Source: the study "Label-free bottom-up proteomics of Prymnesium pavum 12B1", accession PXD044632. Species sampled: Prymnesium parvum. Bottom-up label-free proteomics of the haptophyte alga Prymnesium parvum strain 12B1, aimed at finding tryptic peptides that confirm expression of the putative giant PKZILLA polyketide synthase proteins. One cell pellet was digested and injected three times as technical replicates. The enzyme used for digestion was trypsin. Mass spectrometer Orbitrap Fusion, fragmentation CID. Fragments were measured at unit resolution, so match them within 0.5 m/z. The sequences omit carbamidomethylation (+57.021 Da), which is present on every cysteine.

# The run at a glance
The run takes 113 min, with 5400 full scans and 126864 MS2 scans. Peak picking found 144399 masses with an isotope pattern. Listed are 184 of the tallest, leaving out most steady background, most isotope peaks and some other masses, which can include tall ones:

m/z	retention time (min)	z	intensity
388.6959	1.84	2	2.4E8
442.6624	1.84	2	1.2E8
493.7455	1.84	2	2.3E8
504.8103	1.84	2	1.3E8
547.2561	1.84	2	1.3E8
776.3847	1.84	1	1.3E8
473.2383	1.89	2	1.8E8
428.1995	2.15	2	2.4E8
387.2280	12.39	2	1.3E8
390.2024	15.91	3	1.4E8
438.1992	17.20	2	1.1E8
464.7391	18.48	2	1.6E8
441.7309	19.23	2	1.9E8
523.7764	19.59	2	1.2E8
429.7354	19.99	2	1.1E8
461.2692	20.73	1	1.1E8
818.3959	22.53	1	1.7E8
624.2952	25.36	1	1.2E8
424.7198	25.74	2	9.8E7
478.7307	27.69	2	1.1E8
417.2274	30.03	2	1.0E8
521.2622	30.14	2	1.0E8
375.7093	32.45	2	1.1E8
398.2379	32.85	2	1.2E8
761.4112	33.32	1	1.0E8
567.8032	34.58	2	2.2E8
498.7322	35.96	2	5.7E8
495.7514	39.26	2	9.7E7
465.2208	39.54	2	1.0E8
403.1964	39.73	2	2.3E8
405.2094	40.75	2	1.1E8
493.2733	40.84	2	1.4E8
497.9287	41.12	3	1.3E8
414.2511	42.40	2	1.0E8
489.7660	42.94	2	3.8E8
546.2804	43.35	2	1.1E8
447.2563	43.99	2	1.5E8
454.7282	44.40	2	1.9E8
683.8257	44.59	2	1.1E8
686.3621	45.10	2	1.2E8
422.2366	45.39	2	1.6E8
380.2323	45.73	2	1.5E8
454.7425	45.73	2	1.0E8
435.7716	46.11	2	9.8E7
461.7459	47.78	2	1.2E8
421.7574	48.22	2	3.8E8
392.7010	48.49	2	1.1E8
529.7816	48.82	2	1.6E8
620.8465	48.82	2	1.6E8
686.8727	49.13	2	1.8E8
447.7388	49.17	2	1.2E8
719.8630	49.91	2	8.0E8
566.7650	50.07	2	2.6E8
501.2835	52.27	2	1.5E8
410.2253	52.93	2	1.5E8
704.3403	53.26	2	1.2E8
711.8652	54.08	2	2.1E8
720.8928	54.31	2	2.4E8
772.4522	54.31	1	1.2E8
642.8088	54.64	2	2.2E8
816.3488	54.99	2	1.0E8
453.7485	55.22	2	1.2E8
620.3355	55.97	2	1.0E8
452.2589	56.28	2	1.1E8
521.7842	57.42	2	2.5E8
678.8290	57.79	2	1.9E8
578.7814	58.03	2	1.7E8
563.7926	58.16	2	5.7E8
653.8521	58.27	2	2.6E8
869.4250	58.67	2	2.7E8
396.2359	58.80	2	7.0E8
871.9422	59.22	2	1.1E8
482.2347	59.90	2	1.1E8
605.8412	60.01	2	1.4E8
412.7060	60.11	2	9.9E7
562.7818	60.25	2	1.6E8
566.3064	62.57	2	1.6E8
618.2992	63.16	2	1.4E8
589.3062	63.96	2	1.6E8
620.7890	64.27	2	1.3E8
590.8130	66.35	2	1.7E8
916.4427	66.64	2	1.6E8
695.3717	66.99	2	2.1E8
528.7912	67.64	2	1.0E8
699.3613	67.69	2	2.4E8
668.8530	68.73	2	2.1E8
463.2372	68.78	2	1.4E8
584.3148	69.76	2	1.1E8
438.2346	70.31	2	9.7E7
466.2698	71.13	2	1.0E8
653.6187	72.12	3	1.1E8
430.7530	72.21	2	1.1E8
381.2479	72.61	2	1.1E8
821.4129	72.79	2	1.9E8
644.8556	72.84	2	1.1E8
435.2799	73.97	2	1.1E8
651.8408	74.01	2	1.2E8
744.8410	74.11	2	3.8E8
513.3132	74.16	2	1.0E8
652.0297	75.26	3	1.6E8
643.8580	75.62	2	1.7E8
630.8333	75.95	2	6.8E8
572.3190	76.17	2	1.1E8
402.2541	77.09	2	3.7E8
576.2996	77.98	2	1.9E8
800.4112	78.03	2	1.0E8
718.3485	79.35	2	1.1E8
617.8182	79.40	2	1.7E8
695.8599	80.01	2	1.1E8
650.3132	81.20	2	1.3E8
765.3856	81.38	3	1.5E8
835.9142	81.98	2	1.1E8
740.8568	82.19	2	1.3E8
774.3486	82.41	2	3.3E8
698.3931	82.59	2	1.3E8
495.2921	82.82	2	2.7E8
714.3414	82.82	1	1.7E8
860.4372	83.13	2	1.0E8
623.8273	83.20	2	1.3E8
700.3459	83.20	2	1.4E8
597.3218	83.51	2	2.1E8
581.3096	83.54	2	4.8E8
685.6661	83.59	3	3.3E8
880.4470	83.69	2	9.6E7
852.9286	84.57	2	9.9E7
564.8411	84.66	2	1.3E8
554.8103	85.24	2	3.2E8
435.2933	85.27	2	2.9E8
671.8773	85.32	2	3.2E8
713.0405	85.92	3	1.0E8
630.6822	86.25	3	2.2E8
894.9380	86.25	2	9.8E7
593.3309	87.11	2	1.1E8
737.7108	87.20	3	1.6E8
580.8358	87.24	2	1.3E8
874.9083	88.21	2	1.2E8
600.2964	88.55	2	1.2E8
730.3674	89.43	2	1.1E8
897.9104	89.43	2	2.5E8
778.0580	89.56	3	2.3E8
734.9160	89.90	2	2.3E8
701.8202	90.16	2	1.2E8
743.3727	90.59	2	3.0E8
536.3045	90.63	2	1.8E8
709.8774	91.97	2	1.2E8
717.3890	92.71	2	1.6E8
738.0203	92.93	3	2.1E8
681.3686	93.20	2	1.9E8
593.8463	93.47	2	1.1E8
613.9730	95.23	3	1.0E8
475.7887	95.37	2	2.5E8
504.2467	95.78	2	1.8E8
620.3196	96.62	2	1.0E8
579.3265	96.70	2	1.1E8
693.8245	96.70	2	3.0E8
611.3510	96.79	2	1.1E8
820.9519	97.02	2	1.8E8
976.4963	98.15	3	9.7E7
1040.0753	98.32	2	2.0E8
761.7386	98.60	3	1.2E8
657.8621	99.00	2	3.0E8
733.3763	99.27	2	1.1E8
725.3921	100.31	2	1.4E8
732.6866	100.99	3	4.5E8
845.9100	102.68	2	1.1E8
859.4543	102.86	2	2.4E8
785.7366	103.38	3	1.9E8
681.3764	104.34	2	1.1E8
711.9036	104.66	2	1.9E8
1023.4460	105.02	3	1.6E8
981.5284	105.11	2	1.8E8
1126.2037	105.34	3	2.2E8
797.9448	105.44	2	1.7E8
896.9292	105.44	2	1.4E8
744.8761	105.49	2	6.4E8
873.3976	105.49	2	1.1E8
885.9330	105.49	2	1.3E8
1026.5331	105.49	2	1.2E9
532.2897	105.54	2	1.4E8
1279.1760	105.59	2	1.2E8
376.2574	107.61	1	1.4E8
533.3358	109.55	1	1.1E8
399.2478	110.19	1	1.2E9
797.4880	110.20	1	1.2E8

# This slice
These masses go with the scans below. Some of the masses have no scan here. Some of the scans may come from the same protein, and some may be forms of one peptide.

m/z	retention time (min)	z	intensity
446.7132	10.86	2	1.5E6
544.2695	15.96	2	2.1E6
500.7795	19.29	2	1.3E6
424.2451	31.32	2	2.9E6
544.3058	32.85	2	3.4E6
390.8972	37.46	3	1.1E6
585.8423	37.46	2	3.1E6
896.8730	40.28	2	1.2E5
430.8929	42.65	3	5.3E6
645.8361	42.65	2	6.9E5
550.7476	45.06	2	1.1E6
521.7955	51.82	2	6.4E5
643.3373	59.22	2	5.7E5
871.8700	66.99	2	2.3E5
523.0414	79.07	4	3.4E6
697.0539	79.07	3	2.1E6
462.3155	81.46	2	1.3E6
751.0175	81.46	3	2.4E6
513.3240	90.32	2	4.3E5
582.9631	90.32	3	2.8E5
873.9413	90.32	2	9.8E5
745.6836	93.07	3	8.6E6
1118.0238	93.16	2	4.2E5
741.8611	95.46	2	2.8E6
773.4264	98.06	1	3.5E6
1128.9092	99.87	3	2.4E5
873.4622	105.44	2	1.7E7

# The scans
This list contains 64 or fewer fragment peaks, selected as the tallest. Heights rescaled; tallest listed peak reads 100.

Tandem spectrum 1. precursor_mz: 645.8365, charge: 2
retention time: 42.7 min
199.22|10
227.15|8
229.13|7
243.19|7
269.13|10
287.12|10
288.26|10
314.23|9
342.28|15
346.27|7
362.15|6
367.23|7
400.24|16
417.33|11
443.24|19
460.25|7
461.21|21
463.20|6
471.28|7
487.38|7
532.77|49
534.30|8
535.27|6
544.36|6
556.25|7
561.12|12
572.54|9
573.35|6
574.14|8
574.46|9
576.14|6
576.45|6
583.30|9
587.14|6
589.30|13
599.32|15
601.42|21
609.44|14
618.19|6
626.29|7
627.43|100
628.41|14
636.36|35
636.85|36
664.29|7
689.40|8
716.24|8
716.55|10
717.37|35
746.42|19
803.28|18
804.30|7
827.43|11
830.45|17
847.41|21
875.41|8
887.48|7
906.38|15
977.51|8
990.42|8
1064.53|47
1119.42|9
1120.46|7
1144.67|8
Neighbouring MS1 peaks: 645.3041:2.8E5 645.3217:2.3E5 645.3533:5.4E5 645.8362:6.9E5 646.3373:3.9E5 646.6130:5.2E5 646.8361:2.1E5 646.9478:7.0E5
Candidates, best first:
#1 LLSACGLDDAKK (0.99)
Assignments:
199.22|10 a2
227.15|8 b2
229.13|7 none
243.19|7 none
269.13|10 none
287.12|10 none
288.26|10 none
314.23|9 b3
342.28|15 none
346.27|7 y3
362.15|6 none
367.23|7 b4-H2O
400.24|16 none
417.33|11 none
443.24|19 y4-H2O
460.25|7 none
461.21|21 y4
463.20|6 none
471.28|7 none
487.38|7 none
532.77|49 y10^2
534.30|8 none
535.27|6 none
544.36|6 none
556.25|7 none
561.12|12 none
572.54|9 none
573.35|6 none
574.14|8 none
574.46|9 none
576.14|6 none
576.45|6 y5
583.30|9 none
587.14|6 none
589.30|13 y11^2
599.32|15 none
601.42|21 none
609.44|14 none
618.19|6 none
626.29|7 none
627.43|100 none
628.41|14 none
636.36|35 none
636.85|36 precursor-H2O^2
664.29|7 none
689.40|8 y6
716.24|8 none
716.55|10 none
717.37|35 none
746.42|19 y7
803.28|18 none
804.30|7 none
827.43|11 none
830.45|17 b8
847.41|21 none
875.41|8 none
887.48|7 none
906.38|15 y8
977.51|8 y9
990.42|8 none
1064.53|47 y10
1119.42|9 none
1120.46|7 none
1144.67|8 b11

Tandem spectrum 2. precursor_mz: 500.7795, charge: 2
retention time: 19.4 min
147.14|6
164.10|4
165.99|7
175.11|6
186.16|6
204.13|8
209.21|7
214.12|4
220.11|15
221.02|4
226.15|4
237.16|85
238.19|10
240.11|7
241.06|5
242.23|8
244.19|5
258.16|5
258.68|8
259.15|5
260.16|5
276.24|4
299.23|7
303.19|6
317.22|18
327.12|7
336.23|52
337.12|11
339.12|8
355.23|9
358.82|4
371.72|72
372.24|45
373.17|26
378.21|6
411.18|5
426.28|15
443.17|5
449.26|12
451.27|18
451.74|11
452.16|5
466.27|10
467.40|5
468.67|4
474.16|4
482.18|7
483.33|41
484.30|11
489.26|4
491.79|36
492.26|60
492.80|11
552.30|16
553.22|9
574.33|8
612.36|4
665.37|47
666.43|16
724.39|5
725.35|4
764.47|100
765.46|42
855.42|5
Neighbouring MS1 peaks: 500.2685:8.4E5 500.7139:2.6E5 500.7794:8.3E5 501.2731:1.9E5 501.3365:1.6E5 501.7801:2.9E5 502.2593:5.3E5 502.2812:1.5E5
Candidates, best first:
#1 VHVIYQNK (0.99)
Assignments:
147.14|6 y1
164.10|4 none
165.99|7 none
175.11|6 none
186.16|6 none
204.13|8 none
209.21|7 a2
214.12|4 none
220.11|15 b2-NH3
221.02|4 none
226.15|4 none
237.16|85 b2
238.19|10 none
240.11|7 none
241.06|5 none
242.23|8 none
244.19|5 y2-NH3
258.16|5 none
258.68|8 none
259.15|5 none
260.16|5 none
276.24|4 none
299.23|7 none
303.19|6 none
317.22|18 none
327.12|7 none
336.23|52 b3
337.12|11 none
339.12|8 none
355.23|9 none
358.82|4 none
371.72|72 none
372.24|45 y3-NH3
373.17|26 none
378.21|6 none
411.18|5 none
426.28|15 none
443.17|5 none
449.26|12 b4
451.27|18 y7^2
451.74|11 none
452.16|5 none
466.27|10 none
467.40|5 none
468.67|4 none
474.16|4 none
482.18|7 none
483.33|41 none
484.30|11 none
489.26|4 none
491.79|36 none
492.26|60 precursor-H2O^2
492.80|11 none
552.30|16 y4
553.22|9 none
574.33|8 none
612.36|4 b5
665.37|47 y5
666.43|16 y5 13C
724.39|5 none
725.35|4 none
764.47|100 y6
765.46|42 y6 13C
855.42|5 none

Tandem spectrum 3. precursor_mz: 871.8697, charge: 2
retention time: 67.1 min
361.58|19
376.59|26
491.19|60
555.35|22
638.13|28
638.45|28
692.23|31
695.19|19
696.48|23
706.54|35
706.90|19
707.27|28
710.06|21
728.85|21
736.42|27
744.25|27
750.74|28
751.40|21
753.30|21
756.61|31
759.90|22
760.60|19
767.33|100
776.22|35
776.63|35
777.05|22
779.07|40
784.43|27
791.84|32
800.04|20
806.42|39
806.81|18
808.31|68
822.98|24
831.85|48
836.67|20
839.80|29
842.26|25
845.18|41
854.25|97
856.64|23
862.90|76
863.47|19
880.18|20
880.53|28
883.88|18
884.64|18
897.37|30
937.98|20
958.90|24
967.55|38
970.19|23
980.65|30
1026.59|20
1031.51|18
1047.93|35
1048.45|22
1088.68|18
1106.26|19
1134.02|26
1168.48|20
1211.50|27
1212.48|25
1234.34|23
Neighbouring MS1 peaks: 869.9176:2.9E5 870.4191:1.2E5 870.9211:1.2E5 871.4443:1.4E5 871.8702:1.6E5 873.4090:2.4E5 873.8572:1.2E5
Candidates, best first:
#1 LEECEDSIEFTNEK (0.99)
Assignments:
361.58|19 none
376.59|26 none
491.19|60 y4
555.35|22 none
638.13|28 y5
638.45|28 none
692.23|31 none
695.19|19 none
696.48|23 none
706.54|35 none
706.90|19 none
707.27|28 none
710.06|21 none
728.85|21 none
736.42|27 none
744.25|27 none
750.74|28 y12^2
751.40|21 none
753.30|21 none
756.61|31 none
759.90|22 none
760.60|19 none
767.33|100 y6
776.22|35 b6
776.63|35 none
777.05|22 none
779.07|40 none
784.43|27 none
791.84|32 none
800.04|20 none
806.42|39 none
806.81|18 none
808.31|68 none
822.98|24 none
831.85|48 none
836.67|20 none
839.80|29 none
842.26|25 none
845.18|41 b7-H2O
854.25|97 none
856.64|23 none
862.90|76 precursor-H2O^2
863.47|19 none
880.18|20 none
880.53|28 y7
883.88|18 none
884.64|18 none
897.37|30 none
937.98|20 none
958.90|24 none
967.55|38 y8
970.19|23 none
980.65|30 none
1026.59|20 none
1031.51|18 none
1047.93|35 none
1048.45|22 none
1088.68|18 none
1106.26|19 none
1134.02|26 none
1168.48|20 none
1211.50|27 y10
1212.48|25 y10 13C
1234.34|23 none

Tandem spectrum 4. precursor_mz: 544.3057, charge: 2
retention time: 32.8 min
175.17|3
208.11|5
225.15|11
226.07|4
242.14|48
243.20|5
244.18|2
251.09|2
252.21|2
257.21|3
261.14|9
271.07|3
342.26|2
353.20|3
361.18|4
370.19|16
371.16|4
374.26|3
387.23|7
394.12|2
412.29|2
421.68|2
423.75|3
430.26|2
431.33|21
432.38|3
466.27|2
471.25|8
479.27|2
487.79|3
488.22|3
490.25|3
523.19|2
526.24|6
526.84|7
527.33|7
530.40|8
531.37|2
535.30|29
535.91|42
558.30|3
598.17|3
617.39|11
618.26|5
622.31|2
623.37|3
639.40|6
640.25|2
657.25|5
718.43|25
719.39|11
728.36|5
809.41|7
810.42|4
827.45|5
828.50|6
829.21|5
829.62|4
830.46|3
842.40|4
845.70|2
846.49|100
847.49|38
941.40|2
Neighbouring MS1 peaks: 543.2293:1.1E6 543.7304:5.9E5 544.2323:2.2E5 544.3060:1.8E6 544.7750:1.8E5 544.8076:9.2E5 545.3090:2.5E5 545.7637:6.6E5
Candidates, best first:
#1 LQQTSVGLNK (0.99)
Assignments:
175.17|3 none
208.11|5 none
225.15|11 b2-NH3
226.07|4 none
242.14|48 b2
243.20|5 none
244.18|2 none
251.09|2 none
252.21|2 none
257.21|3 none
261.14|9 y2
271.07|3 none
342.26|2 a3
353.20|3 b3-NH3
361.18|4 none
370.19|16 b3
371.16|4 b3 13C
374.26|3 y3
387.23|7 none
394.12|2 none
412.29|2 none
421.68|2 none
423.75|3 y8^2
430.26|2 none
431.33|21 y4
432.38|3 y4 13C
466.27|2 none
471.25|8 b4
479.27|2 none
487.79|3 y9^2
488.22|3 none
490.25|3 none
523.19|2 none
526.24|6 none
526.84|7 none
527.33|7 none
530.40|8 y5
531.37|2 y5 13C
535.30|29 precursor-H2O^2
535.91|42 none
558.30|3 b5
598.17|3 none
617.39|11 y6
618.26|5 y6 13C
622.31|2 none
623.37|3 none
639.40|6 b6-H2O
640.25|2 none
657.25|5 b6
718.43|25 y7
719.39|11 y7 13C
728.36|5 none
809.41|7 b8-H2O
810.42|4 none
827.45|5 b8
828.50|6 y8-H2O
829.21|5 none
829.62|4 none
830.46|3 none
842.40|4 none
845.70|2 none
846.49|100 y8
847.49|38 y8 13C
941.40|2 b9

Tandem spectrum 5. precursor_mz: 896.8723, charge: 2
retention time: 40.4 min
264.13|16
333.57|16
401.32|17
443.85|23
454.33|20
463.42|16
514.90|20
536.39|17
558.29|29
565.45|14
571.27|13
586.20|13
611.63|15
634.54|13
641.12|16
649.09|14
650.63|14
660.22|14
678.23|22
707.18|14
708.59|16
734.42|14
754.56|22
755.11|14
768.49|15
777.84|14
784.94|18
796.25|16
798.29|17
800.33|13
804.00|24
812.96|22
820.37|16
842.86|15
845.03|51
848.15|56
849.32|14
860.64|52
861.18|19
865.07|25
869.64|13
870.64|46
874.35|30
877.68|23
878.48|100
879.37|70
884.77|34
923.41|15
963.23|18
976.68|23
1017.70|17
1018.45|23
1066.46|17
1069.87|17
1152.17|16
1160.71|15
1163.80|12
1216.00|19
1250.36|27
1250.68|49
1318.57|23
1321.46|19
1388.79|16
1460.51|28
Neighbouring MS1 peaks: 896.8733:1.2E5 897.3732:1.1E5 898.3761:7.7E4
Candidates, best first:
#1 AEAAEASEDGEEEAASAR (0.90)
Assignments:
264.13|16 none
333.57|16 none
401.32|17 none
443.85|23 none
454.33|20 b5-H2O
463.42|16 none
514.90|20 none
536.39|17 none
558.29|29 none
565.45|14 none
571.27|13 none
586.20|13 y6-H2O
611.63|15 none
634.54|13 none
641.12|16 none
649.09|14 none
650.63|14 none
660.22|14 none
678.23|22 none
707.18|14 none
708.59|16 none
734.42|14 none
754.56|22 none
755.11|14 none
768.49|15 none
777.84|14 none
784.94|18 none
796.25|16 none
798.29|17 none
800.33|13 none
804.00|24 none
812.96|22 none
820.37|16 none
842.86|15 none
845.03|51 none
848.15|56 none
849.32|14 none
860.64|52 none
861.18|19 none
865.07|25 none
869.64|13 none
870.64|46 none
874.35|30 b9
877.68|23 none
878.48|100 none
879.37|70 none
884.77|34 none
923.41|15 none
963.23|18 none
976.68|23 none
1017.70|17 none
1018.45|23 none
1066.46|17 none
1069.87|17 none
1152.17|16 none
1160.71|15 none
1163.80|12 none
1216.00|19 none
1250.36|27 none
1250.68|49 y12
1318.57|23 b13
1321.46|19 y13
1388.79|16 none
1460.51|28 b15

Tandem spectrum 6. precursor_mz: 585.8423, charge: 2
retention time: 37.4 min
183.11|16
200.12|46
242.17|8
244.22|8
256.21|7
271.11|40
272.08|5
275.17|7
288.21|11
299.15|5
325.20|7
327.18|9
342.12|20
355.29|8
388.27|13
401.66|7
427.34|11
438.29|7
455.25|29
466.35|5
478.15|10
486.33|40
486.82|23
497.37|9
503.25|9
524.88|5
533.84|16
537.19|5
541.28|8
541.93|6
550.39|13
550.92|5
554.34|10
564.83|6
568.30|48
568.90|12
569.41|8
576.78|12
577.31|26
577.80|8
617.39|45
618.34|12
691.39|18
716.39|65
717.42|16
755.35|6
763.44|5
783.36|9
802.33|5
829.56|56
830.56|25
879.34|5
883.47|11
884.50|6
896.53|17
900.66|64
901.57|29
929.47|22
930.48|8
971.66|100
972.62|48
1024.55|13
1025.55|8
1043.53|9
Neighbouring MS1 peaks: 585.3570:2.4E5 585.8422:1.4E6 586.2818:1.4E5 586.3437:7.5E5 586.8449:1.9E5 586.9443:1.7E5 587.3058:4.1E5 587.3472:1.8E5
Candidates, best first:
#1 AQAALVNDLKK (0.99)
Assignments:
183.11|16 b2-NH3
200.12|46 b2
242.17|8 none
244.22|8 none
256.21|7 none
271.11|40 b3
272.08|5 none
275.17|7 y2
288.21|11 none
299.15|5 none
325.20|7 b4-NH3
327.18|9 none
342.12|20 b4
355.29|8 none
388.27|13 y3
401.66|7 none
427.34|11 none
438.29|7 b5-NH3
455.25|29 b5
466.35|5 none
478.15|10 none
486.33|40 y9^2 or y4-NH3
486.82|23 none
497.37|9 none
503.25|9 y4
524.88|5 none
533.84|16 none
537.19|5 none
541.28|8 y10-H2O^2
541.93|6 none
550.39|13 y10^2
550.92|5 none
554.34|10 b6
564.83|6 none
568.30|48 none
568.90|12 none
569.41|8 none
576.78|12 precursor-H2O^2
577.31|26 none
577.80|8 none
617.39|45 y5
618.34|12 y5 13C
691.39|18 none
716.39|65 y6
717.42|16 y6 13C
755.35|6 a8
763.44|5 none
783.36|9 b8
802.33|5 none
829.56|56 y7
830.56|25 y7 13C
879.34|5 none
883.47|11 none
884.50|6 none
896.53|17 b9
900.66|64 y8
901.57|29 y8 13C
929.47|22 none
930.48|8 none
971.66|100 y9
972.62|48 y9 13C
1024.55|13 b10
1025.55|8 b10 13C
1043.53|9 none

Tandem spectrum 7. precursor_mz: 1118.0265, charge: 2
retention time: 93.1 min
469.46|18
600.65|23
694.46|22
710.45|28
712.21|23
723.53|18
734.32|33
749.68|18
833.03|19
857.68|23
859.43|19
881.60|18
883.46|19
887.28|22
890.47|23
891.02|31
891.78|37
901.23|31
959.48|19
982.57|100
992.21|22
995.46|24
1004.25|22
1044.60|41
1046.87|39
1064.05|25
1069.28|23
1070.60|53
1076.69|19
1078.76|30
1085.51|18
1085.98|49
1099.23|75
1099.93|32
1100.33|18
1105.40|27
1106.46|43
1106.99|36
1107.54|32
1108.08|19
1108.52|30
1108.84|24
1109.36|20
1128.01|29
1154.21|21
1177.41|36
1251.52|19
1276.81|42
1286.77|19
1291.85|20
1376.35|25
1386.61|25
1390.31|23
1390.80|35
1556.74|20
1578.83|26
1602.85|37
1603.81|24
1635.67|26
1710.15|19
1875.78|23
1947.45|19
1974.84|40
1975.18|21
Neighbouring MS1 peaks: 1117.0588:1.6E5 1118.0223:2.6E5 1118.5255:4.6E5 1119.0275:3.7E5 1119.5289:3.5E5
Candidates, best first:
#1 AAEYPFRPTGGEAMSYFVGGK (0.90)
Assignments:
469.46|18 none
600.65|23 none
694.46|22 none
710.45|28 none
712.21|23 none
723.53|18 none
734.32|33 none
749.68|18 none
833.03|19 none
857.68|23 none
859.43|19 none
881.60|18 none
883.46|19 none
887.28|22 none
890.47|23 none
891.02|31 none
891.78|37 none
901.23|31 y17^2
959.48|19 y9
982.57|100 y18^2
992.21|22 none
995.46|24 none
1004.25|22 none
1044.60|41 none
1046.87|39 y19^2
1064.05|25 none
1069.28|23 none
1070.60|53 none
1076.69|19 none
1078.76|30 none
1085.51|18 none
1085.98|49 none
1099.23|75 none
1099.93|32 none
1100.33|18 none
1105.40|27 none
1106.46|43 none
1106.99|36 none
1107.54|32 none
1108.08|19 none
1108.52|30 none
1108.84|24 precursor-H2O^2
1109.36|20 none
1128.01|29 none
1154.21|21 none
1177.41|36 none
1251.52|19 none
1276.81|42 b12
1286.77|19 none
1291.85|20 none
1376.35|25 none
1386.61|25 none
1390.31|23 none
1390.80|35 none
1556.74|20 y15
1578.83|26 none
1602.85|37 none
1603.81|24 none
1635.67|26 none
1710.15|19 none
1875.78|23 b17
1947.45|19 none
1974.84|40 b18
1975.18|21 none

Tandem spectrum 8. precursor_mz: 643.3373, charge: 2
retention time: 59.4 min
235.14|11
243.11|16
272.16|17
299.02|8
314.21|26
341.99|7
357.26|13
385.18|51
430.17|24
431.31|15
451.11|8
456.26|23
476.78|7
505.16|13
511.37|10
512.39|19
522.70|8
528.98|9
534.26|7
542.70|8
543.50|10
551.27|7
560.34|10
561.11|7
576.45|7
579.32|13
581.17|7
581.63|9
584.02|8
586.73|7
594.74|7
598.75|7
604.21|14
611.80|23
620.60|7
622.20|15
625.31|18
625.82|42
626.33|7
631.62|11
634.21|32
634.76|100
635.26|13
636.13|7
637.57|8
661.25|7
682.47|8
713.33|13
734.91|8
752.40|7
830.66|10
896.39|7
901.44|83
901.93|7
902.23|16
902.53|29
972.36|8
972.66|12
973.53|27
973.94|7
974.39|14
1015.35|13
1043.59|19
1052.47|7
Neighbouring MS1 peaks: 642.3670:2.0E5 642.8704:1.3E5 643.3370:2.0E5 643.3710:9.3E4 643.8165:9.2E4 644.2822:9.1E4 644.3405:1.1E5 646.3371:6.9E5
Candidates, best first:
#1 LEAAPSLVDGSAR (0.99)
Assignments:
235.14|11 none
243.11|16 b2
272.16|17 none
299.02|8 none
314.21|26 b3
341.99|7 none
357.26|13 a4
385.18|51 b4
430.17|24 none
431.31|15 none
451.11|8 none
456.26|23 none
476.78|7 none
505.16|13 y5
511.37|10 none
512.39|19 none
522.70|8 none
528.98|9 none
534.26|7 none
542.70|8 none
543.50|10 none
551.27|7 b6-H2O
560.34|10 none
561.11|7 none
576.45|7 none
579.32|13 none
581.17|7 none
581.63|9 none
584.02|8 none
586.73|7 y12^2
594.74|7 none
598.75|7 none
604.21|14 y6
611.80|23 none
620.60|7 none
622.20|15 none
625.31|18 none
625.82|42 none
626.33|7 none
631.62|11 none
634.21|32 none
634.76|100 precursor-H2O^2
635.26|13 none
636.13|7 none
637.57|8 none
661.25|7 none
682.47|8 b7
713.33|13 none
734.91|8 none
752.40|7 none
830.66|10 none
896.39|7 b9
901.44|83 y9
901.93|7 none
902.23|16 none
902.53|29 none
972.36|8 y10
972.66|12 none
973.53|27 none
973.94|7 none
974.39|14 none
1015.35|13 none
1043.59|19 y11
1052.47|7 none

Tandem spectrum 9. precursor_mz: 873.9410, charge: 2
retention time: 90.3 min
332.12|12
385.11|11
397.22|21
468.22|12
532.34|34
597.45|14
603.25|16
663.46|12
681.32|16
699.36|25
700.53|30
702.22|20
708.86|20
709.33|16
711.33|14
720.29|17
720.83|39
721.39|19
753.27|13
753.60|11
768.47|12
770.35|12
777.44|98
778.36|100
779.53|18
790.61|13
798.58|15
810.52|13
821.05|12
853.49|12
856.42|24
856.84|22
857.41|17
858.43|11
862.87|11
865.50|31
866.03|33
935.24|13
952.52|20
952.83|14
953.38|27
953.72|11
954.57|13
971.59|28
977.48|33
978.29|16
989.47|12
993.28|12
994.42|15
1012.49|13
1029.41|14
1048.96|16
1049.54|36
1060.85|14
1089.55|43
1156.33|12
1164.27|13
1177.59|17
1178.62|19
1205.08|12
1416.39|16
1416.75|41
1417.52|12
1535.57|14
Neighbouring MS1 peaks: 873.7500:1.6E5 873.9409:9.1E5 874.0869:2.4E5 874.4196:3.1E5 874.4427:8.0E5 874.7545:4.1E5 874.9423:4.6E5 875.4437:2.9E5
Candidates, best first:
#1 VINGWEATVGGMTVGQK (0.99)
Assignments:
332.12|12 y3
385.11|11 none
397.22|21 none
468.22|12 none
532.34|34 y5
597.45|14 none
603.25|16 none
663.46|12 y6
681.32|16 b6-H2O
699.36|25 b6
700.53|30 none
702.22|20 none
708.86|20 none
709.33|16 none
711.33|14 none
720.29|17 y7
720.83|39 none
721.39|19 none
753.27|13 none
753.60|11 none
768.47|12 none
770.35|12 b7
777.44|98 y8
778.36|100 none
779.53|18 none
790.61|13 none
798.58|15 none
810.52|13 none
821.05|12 none
853.49|12 b8-H2O
856.42|24 none
856.84|22 none
857.41|17 none
858.43|11 none
862.87|11 none
865.50|31 none
866.03|33 none
935.24|13 none
952.52|20 b9-H2O
952.83|14 none
953.38|27 none
953.72|11 none
954.57|13 none
971.59|28 none
977.48|33 y10
978.29|16 y10 13C
989.47|12 none
993.28|12 none
994.42|15 none
1012.49|13 none
1029.41|14 none
1048.96|16 none
1049.54|36 none
1060.85|14 none
1089.55|43 none
1156.33|12 none
1164.27|13 none
1177.59|17 y12
1178.62|19 none
1205.08|12 none
1416.39|16 none
1416.75|41 none
1417.52|12 none
1535.57|14 none

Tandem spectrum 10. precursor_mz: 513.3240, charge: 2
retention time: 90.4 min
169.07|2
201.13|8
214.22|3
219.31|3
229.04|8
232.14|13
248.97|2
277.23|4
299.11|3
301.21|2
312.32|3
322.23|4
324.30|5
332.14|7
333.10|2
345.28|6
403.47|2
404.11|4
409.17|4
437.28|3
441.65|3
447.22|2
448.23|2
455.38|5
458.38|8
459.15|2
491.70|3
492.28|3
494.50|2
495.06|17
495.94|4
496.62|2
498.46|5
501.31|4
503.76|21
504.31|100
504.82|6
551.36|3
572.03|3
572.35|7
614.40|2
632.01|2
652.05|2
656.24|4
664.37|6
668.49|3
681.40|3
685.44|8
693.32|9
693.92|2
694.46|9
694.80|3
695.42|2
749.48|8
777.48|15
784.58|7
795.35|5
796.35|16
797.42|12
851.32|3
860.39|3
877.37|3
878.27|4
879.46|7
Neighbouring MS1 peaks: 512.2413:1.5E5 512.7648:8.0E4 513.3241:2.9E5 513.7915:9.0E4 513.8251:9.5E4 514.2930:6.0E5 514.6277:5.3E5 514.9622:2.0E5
Candidates, best first:
#1 QLVLNLIGR (0.99)
Assignments:
169.07|2 none
201.13|8 none
214.22|3 none
219.31|3 none
229.04|8 none
232.14|13 y2
248.97|2 none
277.23|4 none
299.11|3 none
301.21|2 none
312.32|3 none
322.23|4 none
324.30|5 b3-NH3
332.14|7 none
333.10|2 none
345.28|6 y3
403.47|2 none
404.11|4 none
409.17|4 none
437.28|3 b4-NH3
441.65|3 none
447.22|2 none
448.23|2 none
455.38|5 none
458.38|8 y4
459.15|2 none
491.70|3 none
492.28|3 none
494.50|2 none
495.06|17 none
495.94|4 none
496.62|2 none
498.46|5 none
501.31|4 none
503.76|21 none
504.31|100 precursor-H2O^2
504.82|6 none
551.36|3 b5-NH3
572.03|3 none
572.35|7 y5
614.40|2 none
632.01|2 none
652.05|2 none
656.24|4 none
664.37|6 b6-NH3
668.49|3 none
681.40|3 b6
685.44|8 y6
693.32|9 none
693.92|2 none
694.46|9 none
694.80|3 none
695.42|2 none
749.48|8 none
777.48|15 b7-NH3
784.58|7 y7
795.35|5 none
796.35|16 none
797.42|12 none
851.32|3 none
860.39|3 none
877.37|3 none
878.27|4 none
879.46|7 none

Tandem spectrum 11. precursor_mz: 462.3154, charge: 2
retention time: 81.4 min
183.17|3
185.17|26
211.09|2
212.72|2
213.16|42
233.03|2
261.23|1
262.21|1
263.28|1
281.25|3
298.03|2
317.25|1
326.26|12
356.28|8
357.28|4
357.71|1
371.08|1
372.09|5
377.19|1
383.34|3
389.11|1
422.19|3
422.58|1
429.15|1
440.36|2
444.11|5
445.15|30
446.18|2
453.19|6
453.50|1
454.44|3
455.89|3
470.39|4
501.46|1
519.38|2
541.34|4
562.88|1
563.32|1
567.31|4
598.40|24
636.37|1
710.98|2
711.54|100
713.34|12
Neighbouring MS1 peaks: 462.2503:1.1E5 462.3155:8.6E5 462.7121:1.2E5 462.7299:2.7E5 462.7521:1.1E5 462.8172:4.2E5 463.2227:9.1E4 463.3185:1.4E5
Candidates, best first:
#1 VIIGALPLK (0.99)
Assignments:
183.17|3 none
185.17|26 a2
211.09|2 none
212.72|2 none
213.16|42 b2
233.03|2 none
261.23|1 none
262.21|1 none
263.28|1 none
281.25|3 none
298.03|2 none
317.25|1 none
326.26|12 b3
356.28|8 y7^2
357.28|4 y3
357.71|1 none
371.08|1 none
372.09|5 none
377.19|1 none
383.34|3 b4
389.11|1 none
422.19|3 none
422.58|1 none
429.15|1 none
440.36|2 none
444.11|5 none
445.15|30 none
446.18|2 none
453.19|6 none
453.50|1 none
454.44|3 b5
455.89|3 none
470.39|4 y4
501.46|1 none
519.38|2 none
541.34|4 y5
562.88|1 none
563.32|1 none
567.31|4 b6
598.40|24 y6
636.37|1 none
710.98|2 none
711.54|100 y7
713.34|12 none

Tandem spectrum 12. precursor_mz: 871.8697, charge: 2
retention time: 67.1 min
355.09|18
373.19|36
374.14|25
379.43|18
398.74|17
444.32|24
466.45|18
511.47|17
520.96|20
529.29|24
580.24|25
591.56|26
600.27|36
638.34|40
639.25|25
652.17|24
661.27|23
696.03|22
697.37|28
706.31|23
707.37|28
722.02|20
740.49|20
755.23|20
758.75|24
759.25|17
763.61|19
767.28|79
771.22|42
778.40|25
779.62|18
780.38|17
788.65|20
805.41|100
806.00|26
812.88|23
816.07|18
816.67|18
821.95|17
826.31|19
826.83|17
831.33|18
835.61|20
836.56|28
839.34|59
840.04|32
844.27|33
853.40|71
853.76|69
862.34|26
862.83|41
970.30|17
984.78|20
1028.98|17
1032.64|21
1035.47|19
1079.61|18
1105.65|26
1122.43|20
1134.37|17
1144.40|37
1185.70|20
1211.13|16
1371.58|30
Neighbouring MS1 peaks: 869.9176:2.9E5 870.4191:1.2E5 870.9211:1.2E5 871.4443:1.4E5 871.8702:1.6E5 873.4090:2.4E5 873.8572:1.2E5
Candidates, best first:
#1 LEECEDSIEFTNEK (0.90)
Assignments:
355.09|18 none
373.19|36 y3-NH3
374.14|25 none
379.43|18 none
398.74|17 none
444.32|24 none
466.45|18 none
511.47|17 none
520.96|20 none
529.29|24 none
580.24|25 none
591.56|26 none
600.27|36 none
638.34|40 y5
639.25|25 none
652.17|24 none
661.27|23 b5
696.03|22 none
697.37|28 none
706.31|23 none
707.37|28 none
722.02|20 none
740.49|20 none
755.23|20 none
758.75|24 none
759.25|17 none
763.61|19 none
767.28|79 y6
771.22|42 none
778.40|25 none
779.62|18 none
780.38|17 none
788.65|20 none
805.41|100 none
806.00|26 none
812.88|23 none
816.07|18 none
816.67|18 none
821.95|17 none
826.31|19 none
826.83|17 none
831.33|18 none
835.61|20 none
836.56|28 none
839.34|59 none
840.04|32 none
844.27|33 none
853.40|71 none
853.76|69 none
862.34|26 none
862.83|41 precursor-H2O^2
970.30|17 none
984.78|20 none
1028.98|17 none
1032.64|21 none
1035.47|19 none
1079.61|18 none
1105.65|26 none
1122.43|20 none
1134.37|17 none
1144.40|37 none
1185.70|20 none
1211.13|16 none
1371.58|30 y11

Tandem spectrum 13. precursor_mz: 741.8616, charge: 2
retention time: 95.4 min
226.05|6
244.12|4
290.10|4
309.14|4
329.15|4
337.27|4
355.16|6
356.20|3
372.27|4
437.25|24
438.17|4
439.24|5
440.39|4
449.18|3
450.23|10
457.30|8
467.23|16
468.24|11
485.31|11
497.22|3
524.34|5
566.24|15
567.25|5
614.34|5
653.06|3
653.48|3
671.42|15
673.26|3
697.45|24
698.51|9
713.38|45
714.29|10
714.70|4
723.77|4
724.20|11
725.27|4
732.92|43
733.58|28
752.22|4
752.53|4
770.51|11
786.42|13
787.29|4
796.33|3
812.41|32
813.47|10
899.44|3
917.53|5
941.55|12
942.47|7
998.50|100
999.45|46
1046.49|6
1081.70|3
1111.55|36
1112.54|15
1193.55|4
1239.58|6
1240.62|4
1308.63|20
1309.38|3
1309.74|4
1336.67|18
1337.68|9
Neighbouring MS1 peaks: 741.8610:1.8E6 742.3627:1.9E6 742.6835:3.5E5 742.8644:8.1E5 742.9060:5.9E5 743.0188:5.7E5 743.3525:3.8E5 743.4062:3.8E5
Candidates, best first: no peptide assigned

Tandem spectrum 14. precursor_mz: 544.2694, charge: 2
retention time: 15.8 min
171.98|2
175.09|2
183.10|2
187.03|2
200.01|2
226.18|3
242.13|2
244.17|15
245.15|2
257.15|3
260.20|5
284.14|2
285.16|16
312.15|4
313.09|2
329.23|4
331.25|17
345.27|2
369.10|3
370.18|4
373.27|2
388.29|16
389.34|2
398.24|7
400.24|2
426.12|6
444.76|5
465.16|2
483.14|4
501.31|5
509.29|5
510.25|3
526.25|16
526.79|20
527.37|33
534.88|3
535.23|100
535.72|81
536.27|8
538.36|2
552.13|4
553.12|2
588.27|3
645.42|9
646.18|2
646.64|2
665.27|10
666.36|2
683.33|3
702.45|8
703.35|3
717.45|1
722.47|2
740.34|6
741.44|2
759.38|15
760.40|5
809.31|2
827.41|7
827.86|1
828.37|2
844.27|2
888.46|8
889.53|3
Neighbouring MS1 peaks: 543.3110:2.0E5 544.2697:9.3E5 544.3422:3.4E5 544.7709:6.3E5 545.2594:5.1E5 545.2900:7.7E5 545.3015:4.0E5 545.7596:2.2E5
Candidates, best first:
#1 QAEGGGSIGSPK (0.99)
Assignments:
171.98|2 none
175.09|2 none
183.10|2 b2-NH3
187.03|2 none
200.01|2 none
226.18|3 y2-H2O
242.13|2 none
244.17|15 y2
245.15|2 none
257.15|3 none
260.20|5 none
284.14|2 none
285.16|16 none
312.15|4 b3-NH3
313.09|2 none
329.23|4 b3
331.25|17 y3
345.27|2 none
369.10|3 b4-NH3
370.18|4 y4-H2O
373.27|2 none
388.29|16 y4
389.34|2 y4 13C
398.24|7 none
400.24|2 none
426.12|6 b5-NH3
444.76|5 y10^2
465.16|2 none
483.14|4 b6-NH3
501.31|5 y5
509.29|5 none
510.25|3 none
526.25|16 none
526.79|20 none
527.37|33 none
534.88|3 none
535.23|100 precursor-H2O^2
535.72|81 none
536.27|8 none
538.36|2 none
552.13|4 none
553.12|2 none
588.27|3 none
645.42|9 y7
646.18|2 none
646.64|2 none
665.27|10 none
666.36|2 none
683.33|3 b8-NH3
702.45|8 y8
703.35|3 y8 13C
717.45|1 none
722.47|2 none
740.34|6 b9-NH3
741.44|2 none
759.38|15 y9
760.40|5 y9 13C
809.31|2 none
827.41|7 b10-NH3
827.86|1 none
828.37|2 none
844.27|2 none
888.46|8 y10
889.53|3 y10 13C

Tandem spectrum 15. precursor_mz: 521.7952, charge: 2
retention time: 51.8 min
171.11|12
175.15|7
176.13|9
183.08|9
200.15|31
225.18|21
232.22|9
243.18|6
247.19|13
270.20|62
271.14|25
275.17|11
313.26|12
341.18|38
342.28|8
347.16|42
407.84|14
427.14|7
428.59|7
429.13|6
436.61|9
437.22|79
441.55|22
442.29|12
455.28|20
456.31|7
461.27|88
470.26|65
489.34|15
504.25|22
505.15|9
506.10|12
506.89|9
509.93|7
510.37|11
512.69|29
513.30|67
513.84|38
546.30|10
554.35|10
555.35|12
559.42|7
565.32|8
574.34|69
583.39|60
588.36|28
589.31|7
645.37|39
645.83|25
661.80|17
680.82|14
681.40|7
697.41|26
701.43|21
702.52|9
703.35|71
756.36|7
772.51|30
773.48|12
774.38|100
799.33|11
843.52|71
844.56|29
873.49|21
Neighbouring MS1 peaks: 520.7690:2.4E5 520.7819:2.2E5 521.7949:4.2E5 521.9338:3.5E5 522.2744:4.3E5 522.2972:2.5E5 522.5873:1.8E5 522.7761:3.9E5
Against scan 6, this peptide measures about 128.09 Da lighter. Shared peaks include scan 6's b2, b3, b5 and b6. Moved by the same mass: scan 6's y5 to 489.34 (y4 here), y6 to 588.36 (y5 here), y7 to 701.43 (y6 here), y8 to 772.51 (y7 here), y9 to 843.52 (y8 here).
Candidates, best first:
#1 AQAALVNDLK (0.99)
Assignments:
171.11|12 none
175.15|7 none
176.13|9 none
183.08|9 b2-NH3
200.15|31 b2
225.18|21 none
232.22|9 none
243.18|6 none
247.19|13 none
270.20|62 none
271.14|25 b3
275.17|11 none
313.26|12 none
341.18|38 none
342.28|8 none
347.16|42 none
407.84|14 none
427.14|7 none
428.59|7 none
429.13|6 none
436.61|9 none
437.22|79 none
441.55|22 none
442.29|12 none
455.28|20 b5
456.31|7 b5 13C
461.27|88 none
470.26|65 none
489.34|15 y4
504.25|22 none
505.15|9 none
506.10|12 none
506.89|9 none
509.93|7 none
510.37|11 none
512.69|29 precursor-H2O^2
513.30|67 none
513.84|38 none
546.30|10 none
554.35|10 b6
555.35|12 none
559.42|7 none
565.32|8 none
574.34|69 none
583.39|60 none
588.36|28 y5
589.31|7 y5 13C
645.37|39 none
645.83|25 none
661.80|17 none
680.82|14 none
681.40|7 none
697.41|26 none
701.43|21 y6
702.52|9 y6 13C
703.35|71 none
756.36|7 none
772.51|30 y7
773.48|12 y7 13C
774.38|100 none
799.33|11 none
843.52|71 y8
844.56|29 y8 13C
873.49|21 none

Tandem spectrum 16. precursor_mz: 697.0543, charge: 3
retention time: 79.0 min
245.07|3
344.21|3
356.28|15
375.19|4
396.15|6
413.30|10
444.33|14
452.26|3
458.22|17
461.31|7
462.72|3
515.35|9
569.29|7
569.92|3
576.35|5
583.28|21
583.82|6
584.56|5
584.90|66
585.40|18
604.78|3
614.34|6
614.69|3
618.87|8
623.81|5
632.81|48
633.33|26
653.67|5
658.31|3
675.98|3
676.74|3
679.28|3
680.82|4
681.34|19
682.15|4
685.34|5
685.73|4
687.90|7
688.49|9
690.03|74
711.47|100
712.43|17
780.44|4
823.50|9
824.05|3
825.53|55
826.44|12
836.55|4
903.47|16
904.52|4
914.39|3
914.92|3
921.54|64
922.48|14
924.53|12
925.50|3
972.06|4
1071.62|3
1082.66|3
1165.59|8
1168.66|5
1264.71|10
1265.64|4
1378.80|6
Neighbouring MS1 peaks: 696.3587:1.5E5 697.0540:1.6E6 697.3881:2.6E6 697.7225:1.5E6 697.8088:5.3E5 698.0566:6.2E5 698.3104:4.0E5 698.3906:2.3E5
Candidates, best first:
#1 IFLHHSSVPFVNPVAPVTK (0.99)
Assignments:
245.07|3 none
344.21|3 none
356.28|15 b3-H2O or y7^2
375.19|4 none
396.15|6 none
413.30|10 y8^2
444.33|14 y4
452.26|3 none
458.22|17 none
461.31|7 b8^2
462.72|3 y9^2
515.35|9 y5
569.29|7 none
569.92|3 none
576.35|5 none
583.28|21 b10^2
583.82|6 none
584.56|5 none
584.90|66 y11^2
585.40|18 none
604.78|3 none
614.34|6 y6
614.69|3 none
618.87|8 none
623.81|5 none
632.81|48 b11^2
633.33|26 none
653.67|5 none
658.31|3 none
675.98|3 none
676.74|3 none
679.28|3 none
680.82|4 none
681.34|19 b12-NH3^2 or b12-H2O^2
682.15|4 none
685.34|5 none
685.73|4 none
687.90|7 none
688.49|9 none
690.03|74 b12^2
711.47|100 y7
712.43|17 y7 13C
780.44|4 none
823.50|9 b15^2
824.05|3 none
825.53|55 y8
826.44|12 y8 13C
836.55|4 none
903.47|16 b8-H2O
904.52|4 b8-H2O 13C
914.39|3 none
914.92|3 none
921.54|64 b8 or b17^2
922.48|14 none
924.53|12 y9
925.50|3 y9 13C
972.06|4 b18^2
1071.62|3 y10
1082.66|3 none
1165.59|8 b10
1168.66|5 y11
1264.71|10 b11
1265.64|4 b11 13C
1378.80|6 b12

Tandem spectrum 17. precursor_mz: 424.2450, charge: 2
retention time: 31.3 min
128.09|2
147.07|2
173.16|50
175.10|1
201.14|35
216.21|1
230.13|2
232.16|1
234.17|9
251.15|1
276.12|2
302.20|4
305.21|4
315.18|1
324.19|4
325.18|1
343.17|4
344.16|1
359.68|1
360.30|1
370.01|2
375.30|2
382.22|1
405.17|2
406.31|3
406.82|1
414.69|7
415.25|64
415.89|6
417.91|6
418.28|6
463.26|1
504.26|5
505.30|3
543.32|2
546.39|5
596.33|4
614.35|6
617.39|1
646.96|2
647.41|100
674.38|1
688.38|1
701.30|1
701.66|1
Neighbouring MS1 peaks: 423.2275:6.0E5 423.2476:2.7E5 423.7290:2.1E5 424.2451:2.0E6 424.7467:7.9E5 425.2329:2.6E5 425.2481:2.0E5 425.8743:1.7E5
Candidates, best first:
#1 SITQLASK (0.99)
Assignments:
128.09|2 none
147.07|2 y1
173.16|50 a2
175.10|1 none
201.14|35 b2
216.21|1 none
230.13|2 none
232.16|1 none
234.17|9 y2
251.15|1 none
276.12|2 none
302.20|4 b3
305.21|4 y3
315.18|1 none
324.19|4 y6^2
325.18|1 none
343.17|4 none
344.16|1 none
359.68|1 none
360.30|1 none
370.01|2 none
375.30|2 none
382.22|1 none
405.17|2 none
406.31|3 none
406.82|1 none
414.69|7 none
415.25|64 precursor-H2O^2
415.89|6 none
417.91|6 none
418.28|6 y4
463.26|1 none
504.26|5 none
505.30|3 none
543.32|2 none
546.39|5 y5
596.33|4 b6-H2O
614.35|6 b6
617.39|1 none
646.96|2 none
647.41|100 y6
674.38|1 none
688.38|1 none
701.30|1 none
701.66|1 none

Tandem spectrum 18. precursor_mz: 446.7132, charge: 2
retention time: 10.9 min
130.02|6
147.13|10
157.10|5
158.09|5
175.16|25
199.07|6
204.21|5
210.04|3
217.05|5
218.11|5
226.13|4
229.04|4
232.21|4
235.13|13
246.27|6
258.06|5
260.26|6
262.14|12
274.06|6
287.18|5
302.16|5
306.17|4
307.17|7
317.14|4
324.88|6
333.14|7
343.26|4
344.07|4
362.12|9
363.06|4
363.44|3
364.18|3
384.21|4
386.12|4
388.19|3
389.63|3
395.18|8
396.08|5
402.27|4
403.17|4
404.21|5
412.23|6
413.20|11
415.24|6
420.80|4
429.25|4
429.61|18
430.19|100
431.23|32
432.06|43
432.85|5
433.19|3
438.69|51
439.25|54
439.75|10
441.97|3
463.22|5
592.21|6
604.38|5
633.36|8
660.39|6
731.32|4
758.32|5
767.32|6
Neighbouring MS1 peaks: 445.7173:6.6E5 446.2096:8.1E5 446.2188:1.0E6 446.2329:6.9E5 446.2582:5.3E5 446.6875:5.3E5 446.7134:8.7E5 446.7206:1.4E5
Candidates, best first: no peptide assigned

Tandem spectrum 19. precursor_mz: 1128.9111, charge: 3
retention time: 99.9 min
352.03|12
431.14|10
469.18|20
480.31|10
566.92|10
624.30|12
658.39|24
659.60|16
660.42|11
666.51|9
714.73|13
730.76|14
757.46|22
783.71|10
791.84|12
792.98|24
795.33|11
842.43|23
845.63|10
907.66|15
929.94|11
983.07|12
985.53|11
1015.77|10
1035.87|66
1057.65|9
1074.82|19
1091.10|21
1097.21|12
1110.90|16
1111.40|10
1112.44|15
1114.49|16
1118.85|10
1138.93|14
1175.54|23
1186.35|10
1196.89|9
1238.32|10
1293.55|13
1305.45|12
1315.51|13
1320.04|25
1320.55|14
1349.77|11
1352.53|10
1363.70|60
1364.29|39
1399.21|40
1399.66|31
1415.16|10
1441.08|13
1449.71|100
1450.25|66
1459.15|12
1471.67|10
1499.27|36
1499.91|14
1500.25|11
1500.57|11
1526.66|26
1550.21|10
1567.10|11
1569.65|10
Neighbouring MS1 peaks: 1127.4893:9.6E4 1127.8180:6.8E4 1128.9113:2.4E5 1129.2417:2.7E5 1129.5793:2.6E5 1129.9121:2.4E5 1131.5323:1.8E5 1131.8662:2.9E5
Candidates, best first:
#1 SAGATVTASDDEVIVEGVVAPTPGSEITKEDVLK (0.90)
Assignments:
352.03|12 none
431.14|10 none
469.18|20 b6-H2O
480.31|10 none
566.92|10 none
624.30|12 none
658.39|24 y12^2
659.60|16 none
660.42|11 none
666.51|9 none
714.73|13 none
730.76|14 none
757.46|22 y14^2
783.71|10 none
791.84|12 none
792.98|24 b17-H2O^2 or y15^2
795.33|11 none
842.43|23 none
845.63|10 none
907.66|15 none
929.94|11 none
983.07|12 none
985.53|11 none
1015.77|10 none
1035.87|66 b22^2
1057.65|9 y9-NH3 or y31^3
1074.82|19 none
1091.10|21 y21^2
1097.21|12 none
1110.90|16 none
1111.40|10 none
1112.44|15 b24^2
1114.49|16 none
1118.85|10 none
1138.93|14 none
1175.54|23 none
1186.35|10 none
1196.89|9 none
1238.32|10 none
1293.55|13 none
1305.45|12 none
1315.51|13 y12
1320.04|25 y25^2
1320.55|14 none
1349.77|11 none
1352.53|10 none
1363.70|60 y26^2
1364.29|39 none
1399.21|40 y27^2
1399.66|31 none
1415.16|10 none
1441.08|13 none
1449.71|100 y28^2
1450.25|66 none
1459.15|12 none
1471.67|10 none
1499.27|36 y29^2
1499.91|14 none
1500.25|11 none
1500.57|11 none
1526.66|26 none
1550.21|10 y30^2
1567.10|11 none
1569.65|10 none

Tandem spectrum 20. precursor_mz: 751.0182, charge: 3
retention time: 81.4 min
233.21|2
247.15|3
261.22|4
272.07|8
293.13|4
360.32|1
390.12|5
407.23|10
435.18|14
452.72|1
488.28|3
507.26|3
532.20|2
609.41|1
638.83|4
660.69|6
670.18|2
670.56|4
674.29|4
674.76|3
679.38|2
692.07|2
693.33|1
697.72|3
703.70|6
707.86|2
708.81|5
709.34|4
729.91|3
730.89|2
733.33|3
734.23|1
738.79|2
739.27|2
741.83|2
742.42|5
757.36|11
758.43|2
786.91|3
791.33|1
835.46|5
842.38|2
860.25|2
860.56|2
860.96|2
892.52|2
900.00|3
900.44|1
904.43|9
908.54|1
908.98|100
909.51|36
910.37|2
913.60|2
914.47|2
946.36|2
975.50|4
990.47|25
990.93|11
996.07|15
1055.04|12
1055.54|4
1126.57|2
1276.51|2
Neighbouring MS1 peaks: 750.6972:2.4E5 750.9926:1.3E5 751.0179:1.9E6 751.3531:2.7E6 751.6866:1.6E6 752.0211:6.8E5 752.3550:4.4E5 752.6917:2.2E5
Against scan 7, this peptide measures about 15.99 Da heavier. Moved by the same mass, divided by the ion's charge: that scan's y9 to 975.50, y17^2 to 908.98, y18^2 to 990.47, y19^2 to 1055.04.
Candidates, best first:
#1 AAEYPFRPTGGEAM(+15.99)SYFVGGK (0.99)
Assignments:
233.21|2 none
247.15|3 none
261.22|4 y3
272.07|8 b3
293.13|4 none
360.32|1 none
390.12|5 none
407.23|10 a4
435.18|14 b4
452.72|1 none
488.28|3 y9^2
507.26|3 y5
532.20|2 b5
609.41|1 none
638.83|4 b12^2
660.69|6 none
670.18|2 none
670.56|4 none
674.29|4 b13^2
674.76|3 none
679.38|2 b6
692.07|2 none
693.33|1 none
697.72|3 none
703.70|6 none
707.86|2 none
708.81|5 y14^2
709.34|4 none
729.91|3 none
730.89|2 none
733.33|3 none
734.23|1 none
738.79|2 none
739.27|2 none
741.83|2 none
742.42|5 none
757.36|11 y7
758.43|2 y7 13C
786.91|3 y15^2
791.33|1 none
835.46|5 b7
842.38|2 none
860.25|2 none
860.56|2 y16^2
860.96|2 none
892.52|2 none
900.00|3 y17-H2O^2
900.44|1 none
904.43|9 y8
908.54|1 none
908.98|100 y17^2
909.51|36 none
910.37|2 none
913.60|2 none
914.47|2 b8-H2O
946.36|2 b17^2
975.50|4 y9
990.47|25 y18^2
990.93|11 none
996.07|15 b18^2
1055.04|12 y19^2
1055.54|4 none
1126.57|2 none
1276.51|2 none

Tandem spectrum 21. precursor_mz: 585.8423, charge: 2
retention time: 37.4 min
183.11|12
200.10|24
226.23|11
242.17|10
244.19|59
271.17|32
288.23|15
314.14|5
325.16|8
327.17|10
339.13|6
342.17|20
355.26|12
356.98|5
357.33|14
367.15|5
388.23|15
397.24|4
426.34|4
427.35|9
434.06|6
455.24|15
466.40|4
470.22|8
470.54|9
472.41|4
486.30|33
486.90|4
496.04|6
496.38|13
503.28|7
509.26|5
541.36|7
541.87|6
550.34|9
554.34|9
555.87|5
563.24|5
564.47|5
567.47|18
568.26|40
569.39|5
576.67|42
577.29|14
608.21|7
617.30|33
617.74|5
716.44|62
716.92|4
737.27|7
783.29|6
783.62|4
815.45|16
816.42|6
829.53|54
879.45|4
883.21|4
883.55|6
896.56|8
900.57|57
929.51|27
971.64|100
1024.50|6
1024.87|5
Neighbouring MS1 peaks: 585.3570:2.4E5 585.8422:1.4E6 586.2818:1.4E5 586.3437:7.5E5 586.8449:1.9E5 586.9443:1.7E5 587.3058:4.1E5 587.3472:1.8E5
Same precursor as scan 6 and at about the same time. Recurring here: scan 6's y3, y4, y5, y6, y7, y8, y9 and y10^2.
Candidates, best first:
#1 AQAALVNDLKK (0.99)
Assignments:
183.11|12 b2-NH3
200.10|24 b2
226.23|11 none
242.17|10 none
244.19|59 none
271.17|32 b3
288.23|15 none
314.14|5 a4
325.16|8 b4-NH3
327.17|10 none
339.13|6 none
342.17|20 b4
355.26|12 none
356.98|5 none
357.33|14 none
367.15|5 none
388.23|15 y3
397.24|4 none
426.34|4 none
427.35|9 none
434.06|6 none
455.24|15 b5
466.40|4 none
470.22|8 none
470.54|9 none
472.41|4 none
486.30|33 y9^2 or y4-NH3
486.90|4 none
496.04|6 none
496.38|13 none
503.28|7 y4
509.26|5 none
541.36|7 none
541.87|6 none
550.34|9 y10^2
554.34|9 b6
555.87|5 none
563.24|5 none
564.47|5 none
567.47|18 none
568.26|40 none
569.39|5 none
576.67|42 precursor-H2O^2
577.29|14 none
608.21|7 none
617.30|33 y5
617.74|5 none
716.44|62 y6
716.92|4 none
737.27|7 none
783.29|6 b8
783.62|4 none
815.45|16 none
816.42|6 none
829.53|54 y7
879.45|4 b9-NH3
883.21|4 none
883.55|6 y8-NH3
896.56|8 b9
900.57|57 y8
929.51|27 none
971.64|100 y9
1024.50|6 b10
1024.87|5 none

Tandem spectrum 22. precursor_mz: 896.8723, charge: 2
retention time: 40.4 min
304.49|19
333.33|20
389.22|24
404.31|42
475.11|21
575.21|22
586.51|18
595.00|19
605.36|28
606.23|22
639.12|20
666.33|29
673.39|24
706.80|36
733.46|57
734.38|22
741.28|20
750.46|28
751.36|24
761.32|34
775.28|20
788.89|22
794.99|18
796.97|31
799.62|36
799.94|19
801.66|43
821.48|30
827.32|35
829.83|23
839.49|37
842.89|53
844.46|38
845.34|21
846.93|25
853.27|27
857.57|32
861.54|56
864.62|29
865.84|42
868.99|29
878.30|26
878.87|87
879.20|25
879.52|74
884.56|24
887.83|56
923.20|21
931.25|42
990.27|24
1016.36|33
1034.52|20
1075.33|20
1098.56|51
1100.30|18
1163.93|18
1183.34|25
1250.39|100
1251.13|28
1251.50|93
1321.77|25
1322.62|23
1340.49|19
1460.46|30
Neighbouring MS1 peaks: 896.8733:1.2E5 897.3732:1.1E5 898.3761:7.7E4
Candidates, best first:
#1 AEAAEASEDGEEEAASAR (0.99)
Assignments:
304.49|19 none
333.33|20 none
389.22|24 none
404.31|42 y4
475.11|21 y5
575.21|22 none
586.51|18 none
595.00|19 none
605.36|28 none
606.23|22 none
639.12|20 none
666.33|29 none
673.39|24 none
706.80|36 none
733.46|57 y7
734.38|22 y7 13C
741.28|20 b8-H2O
750.46|28 none
751.36|24 none
761.32|34 y15^2
775.28|20 none
788.89|22 none
794.99|18 none
796.97|31 y16^2
799.62|36 none
799.94|19 none
801.66|43 none
821.48|30 none
827.32|35 none
829.83|23 none
839.49|37 none
842.89|53 none
844.46|38 none
845.34|21 none
846.93|25 none
853.27|27 none
857.57|32 none
861.54|56 y17^2
864.62|29 none
865.84|42 none
868.99|29 none
878.30|26 none
878.87|87 none
879.20|25 none
879.52|74 none
884.56|24 none
887.83|56 precursor-H2O^2
923.20|21 none
931.25|42 b10
990.27|24 none
1016.36|33 none
1034.52|20 none
1075.33|20 none
1098.56|51 none
1100.30|18 none
1163.93|18 none
1183.34|25 none
1250.39|100 y12
1251.13|28 none
1251.50|93 none
1321.77|25 none
1322.62|23 none
1340.49|19 none
1460.46|30 b15

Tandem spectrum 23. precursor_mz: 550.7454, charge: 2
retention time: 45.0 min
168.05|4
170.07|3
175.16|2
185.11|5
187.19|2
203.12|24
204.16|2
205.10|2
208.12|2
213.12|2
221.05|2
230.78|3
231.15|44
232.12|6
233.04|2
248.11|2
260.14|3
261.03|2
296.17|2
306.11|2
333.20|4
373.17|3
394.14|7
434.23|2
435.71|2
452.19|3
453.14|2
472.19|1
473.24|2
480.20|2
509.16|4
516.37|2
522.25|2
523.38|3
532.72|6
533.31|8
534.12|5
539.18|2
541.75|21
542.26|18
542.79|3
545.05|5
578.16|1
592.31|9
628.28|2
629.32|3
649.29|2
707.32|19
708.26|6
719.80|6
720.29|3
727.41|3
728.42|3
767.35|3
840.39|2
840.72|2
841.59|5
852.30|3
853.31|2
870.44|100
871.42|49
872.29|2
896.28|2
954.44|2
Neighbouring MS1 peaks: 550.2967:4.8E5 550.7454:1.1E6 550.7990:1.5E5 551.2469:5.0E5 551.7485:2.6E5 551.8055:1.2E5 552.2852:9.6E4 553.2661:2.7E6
Candidates, best first:
#1 TEYDGTWTK (0.99)
Assignments:
168.05|4 none
170.07|3 none
175.16|2 none
185.11|5 none
187.19|2 none
203.12|24 a2
204.16|2 none
205.10|2 none
208.12|2 none
213.12|2 none
221.05|2 none
230.78|3 none
231.15|44 b2
232.12|6 none
233.04|2 none
248.11|2 y2
260.14|3 none
261.03|2 none
296.17|2 none
306.11|2 none
333.20|4 none
373.17|3 none
394.14|7 b3
434.23|2 y3
435.71|2 none
452.19|3 none
453.14|2 none
472.19|1 none
473.24|2 none
480.20|2 none
509.16|4 b4
516.37|2 none
522.25|2 none
523.38|3 none
532.72|6 none
533.31|8 none
534.12|5 none
539.18|2 none
541.75|21 precursor-H2O^2
542.26|18 none
542.79|3 none
545.05|5 none
578.16|1 none
592.31|9 y5
628.28|2 none
629.32|3 none
649.29|2 none
707.32|19 y6
708.26|6 y6 13C
719.80|6 none
720.29|3 none
727.41|3 none
728.42|3 none
767.35|3 none
840.39|2 none
840.72|2 none
841.59|5 none
852.30|3 y7-H2O
853.31|2 none
870.44|100 y7
871.42|49 y7 13C
872.29|2 none
896.28|2 none
954.44|2 none

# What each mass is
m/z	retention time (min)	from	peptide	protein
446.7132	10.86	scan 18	no label	-
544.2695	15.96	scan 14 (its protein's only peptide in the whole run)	QAEGGGSIGSPK	PS II complex 12 kDa extrinsic protein (A0AB34K5Z2) (rests on one peptide)
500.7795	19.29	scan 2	VHVIYQNK	L-type lectin-like domain-containing protein (A0AB34J1P1)
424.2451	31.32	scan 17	SITQLASK	L-type lectin-like domain-containing protein (A0AB34J1P1)
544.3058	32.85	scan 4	LQQTSVGLNK	L-type lectin-like domain-containing protein (A0AB34J1P1)
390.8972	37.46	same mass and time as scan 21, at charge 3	AQAALVNDLKK	L-type lectin-like domain-containing protein (A0AB34J1P1)
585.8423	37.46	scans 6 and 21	AQAALVNDLKK	L-type lectin-like domain-containing protein (A0AB34J1P1)
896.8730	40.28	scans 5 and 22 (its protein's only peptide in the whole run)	AEAAEASEDGEEEAASAR	Uncharacterized protein (A0AB34JPZ9) (rests on one peptide)
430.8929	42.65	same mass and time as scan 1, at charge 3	LLSACGLDDAKK	Uncharacterized protein (A0AB34JP17)
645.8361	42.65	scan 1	LLSACGLDDAKK	Uncharacterized protein (A0AB34JP17)
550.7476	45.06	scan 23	TEYDGTWTK	peptidylprolyl isomerase (A0AB34ITH6)
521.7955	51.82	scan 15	AQAALVNDLK	L-type lectin-like domain-containing protein (A0AB34J1P1)
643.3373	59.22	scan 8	LEAAPSLVDGSAR	Protein-tyrosine-phosphatase (A0AB34K2N8)
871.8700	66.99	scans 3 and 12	LEECEDSIEFTNEK	Abnormal spindle-like microcephaly-associated protein ASH domain-containing protein (A0AB34IZQ4)
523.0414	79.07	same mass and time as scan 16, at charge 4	IFLHHSSVPFVNPVAPVTK	Uncharacterized protein (A0AB34JP17)
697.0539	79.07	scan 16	IFLHHSSVPFVNPVAPVTK	Uncharacterized protein (A0AB34JP17)
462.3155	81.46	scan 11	VIIGALPLK	Protein-tyrosine-phosphatase (A0AB34K2N8)
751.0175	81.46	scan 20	AAEYPFRPTGGEAM(+15.99)SYFVGGK	Uncharacterized protein (A0AB34JP17)
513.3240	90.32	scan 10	QLVLNLIGR	Abnormal spindle-like microcephaly-associated protein ASH domain-containing protein (A0AB34IZQ4)
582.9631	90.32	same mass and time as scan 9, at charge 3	VINGWEATVGGMTVGQK	peptidylprolyl isomerase (A0AB34ITH6)
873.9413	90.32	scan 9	VINGWEATVGGMTVGQK	peptidylprolyl isomerase (A0AB34ITH6)
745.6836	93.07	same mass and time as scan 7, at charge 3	AAEYPFRPTGGEAMSYFVGGK	Uncharacterized protein (A0AB34JP17)
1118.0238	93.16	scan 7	AAEYPFRPTGGEAMSYFVGGK	Uncharacterized protein (A0AB34JP17)
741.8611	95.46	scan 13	no label	-
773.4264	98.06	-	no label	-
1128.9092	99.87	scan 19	SAGATVTASDDEVIVEGVVAPTPGSEITKEDVLK	Uncharacterized protein (A0AB34JP17)
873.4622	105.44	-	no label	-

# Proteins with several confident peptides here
- Scans 1, 7, 16, 19 and 20: 4 peptides of Uncharacterized protein (AB1Y20_018236, A0AB34JP17). These scans cover residues 75-86, 96-129, 269-287 and 340-360 of its 454 residues.
- Scans 2, 4, 6, 15, 17 and 21: 5 peptides of L-type lectin-like domain-containing protein (AB1Y20_006791, A0AB34J1P1). These scans cover residues 224-231, 237-246, 380-387 and 400-410 of its 452 residues.
- Scans 3, 10 and 12: 2 peptides of Abnormal spindle-like microcephaly-associated protein ASH domain-containing protein (AB1Y20_006743, A0AB34IZQ4). These scans cover residues 111-124 and 1171-1179 of its 1750 residues.
- Scans 8 and 11: 2 peptides of Protein-tyrosine-phosphatase (AB1Y20_015855, A0AB34K2N8). These scans cover residues 78-86 and 233-245 of its 275 residues.
- Scans 9 and 23: 2 peptides of peptidylprolyl isomerase (AB1Y20_008187, A0AB34ITH6). These scans cover residues 78-86 and 157-173 of its 220 residues.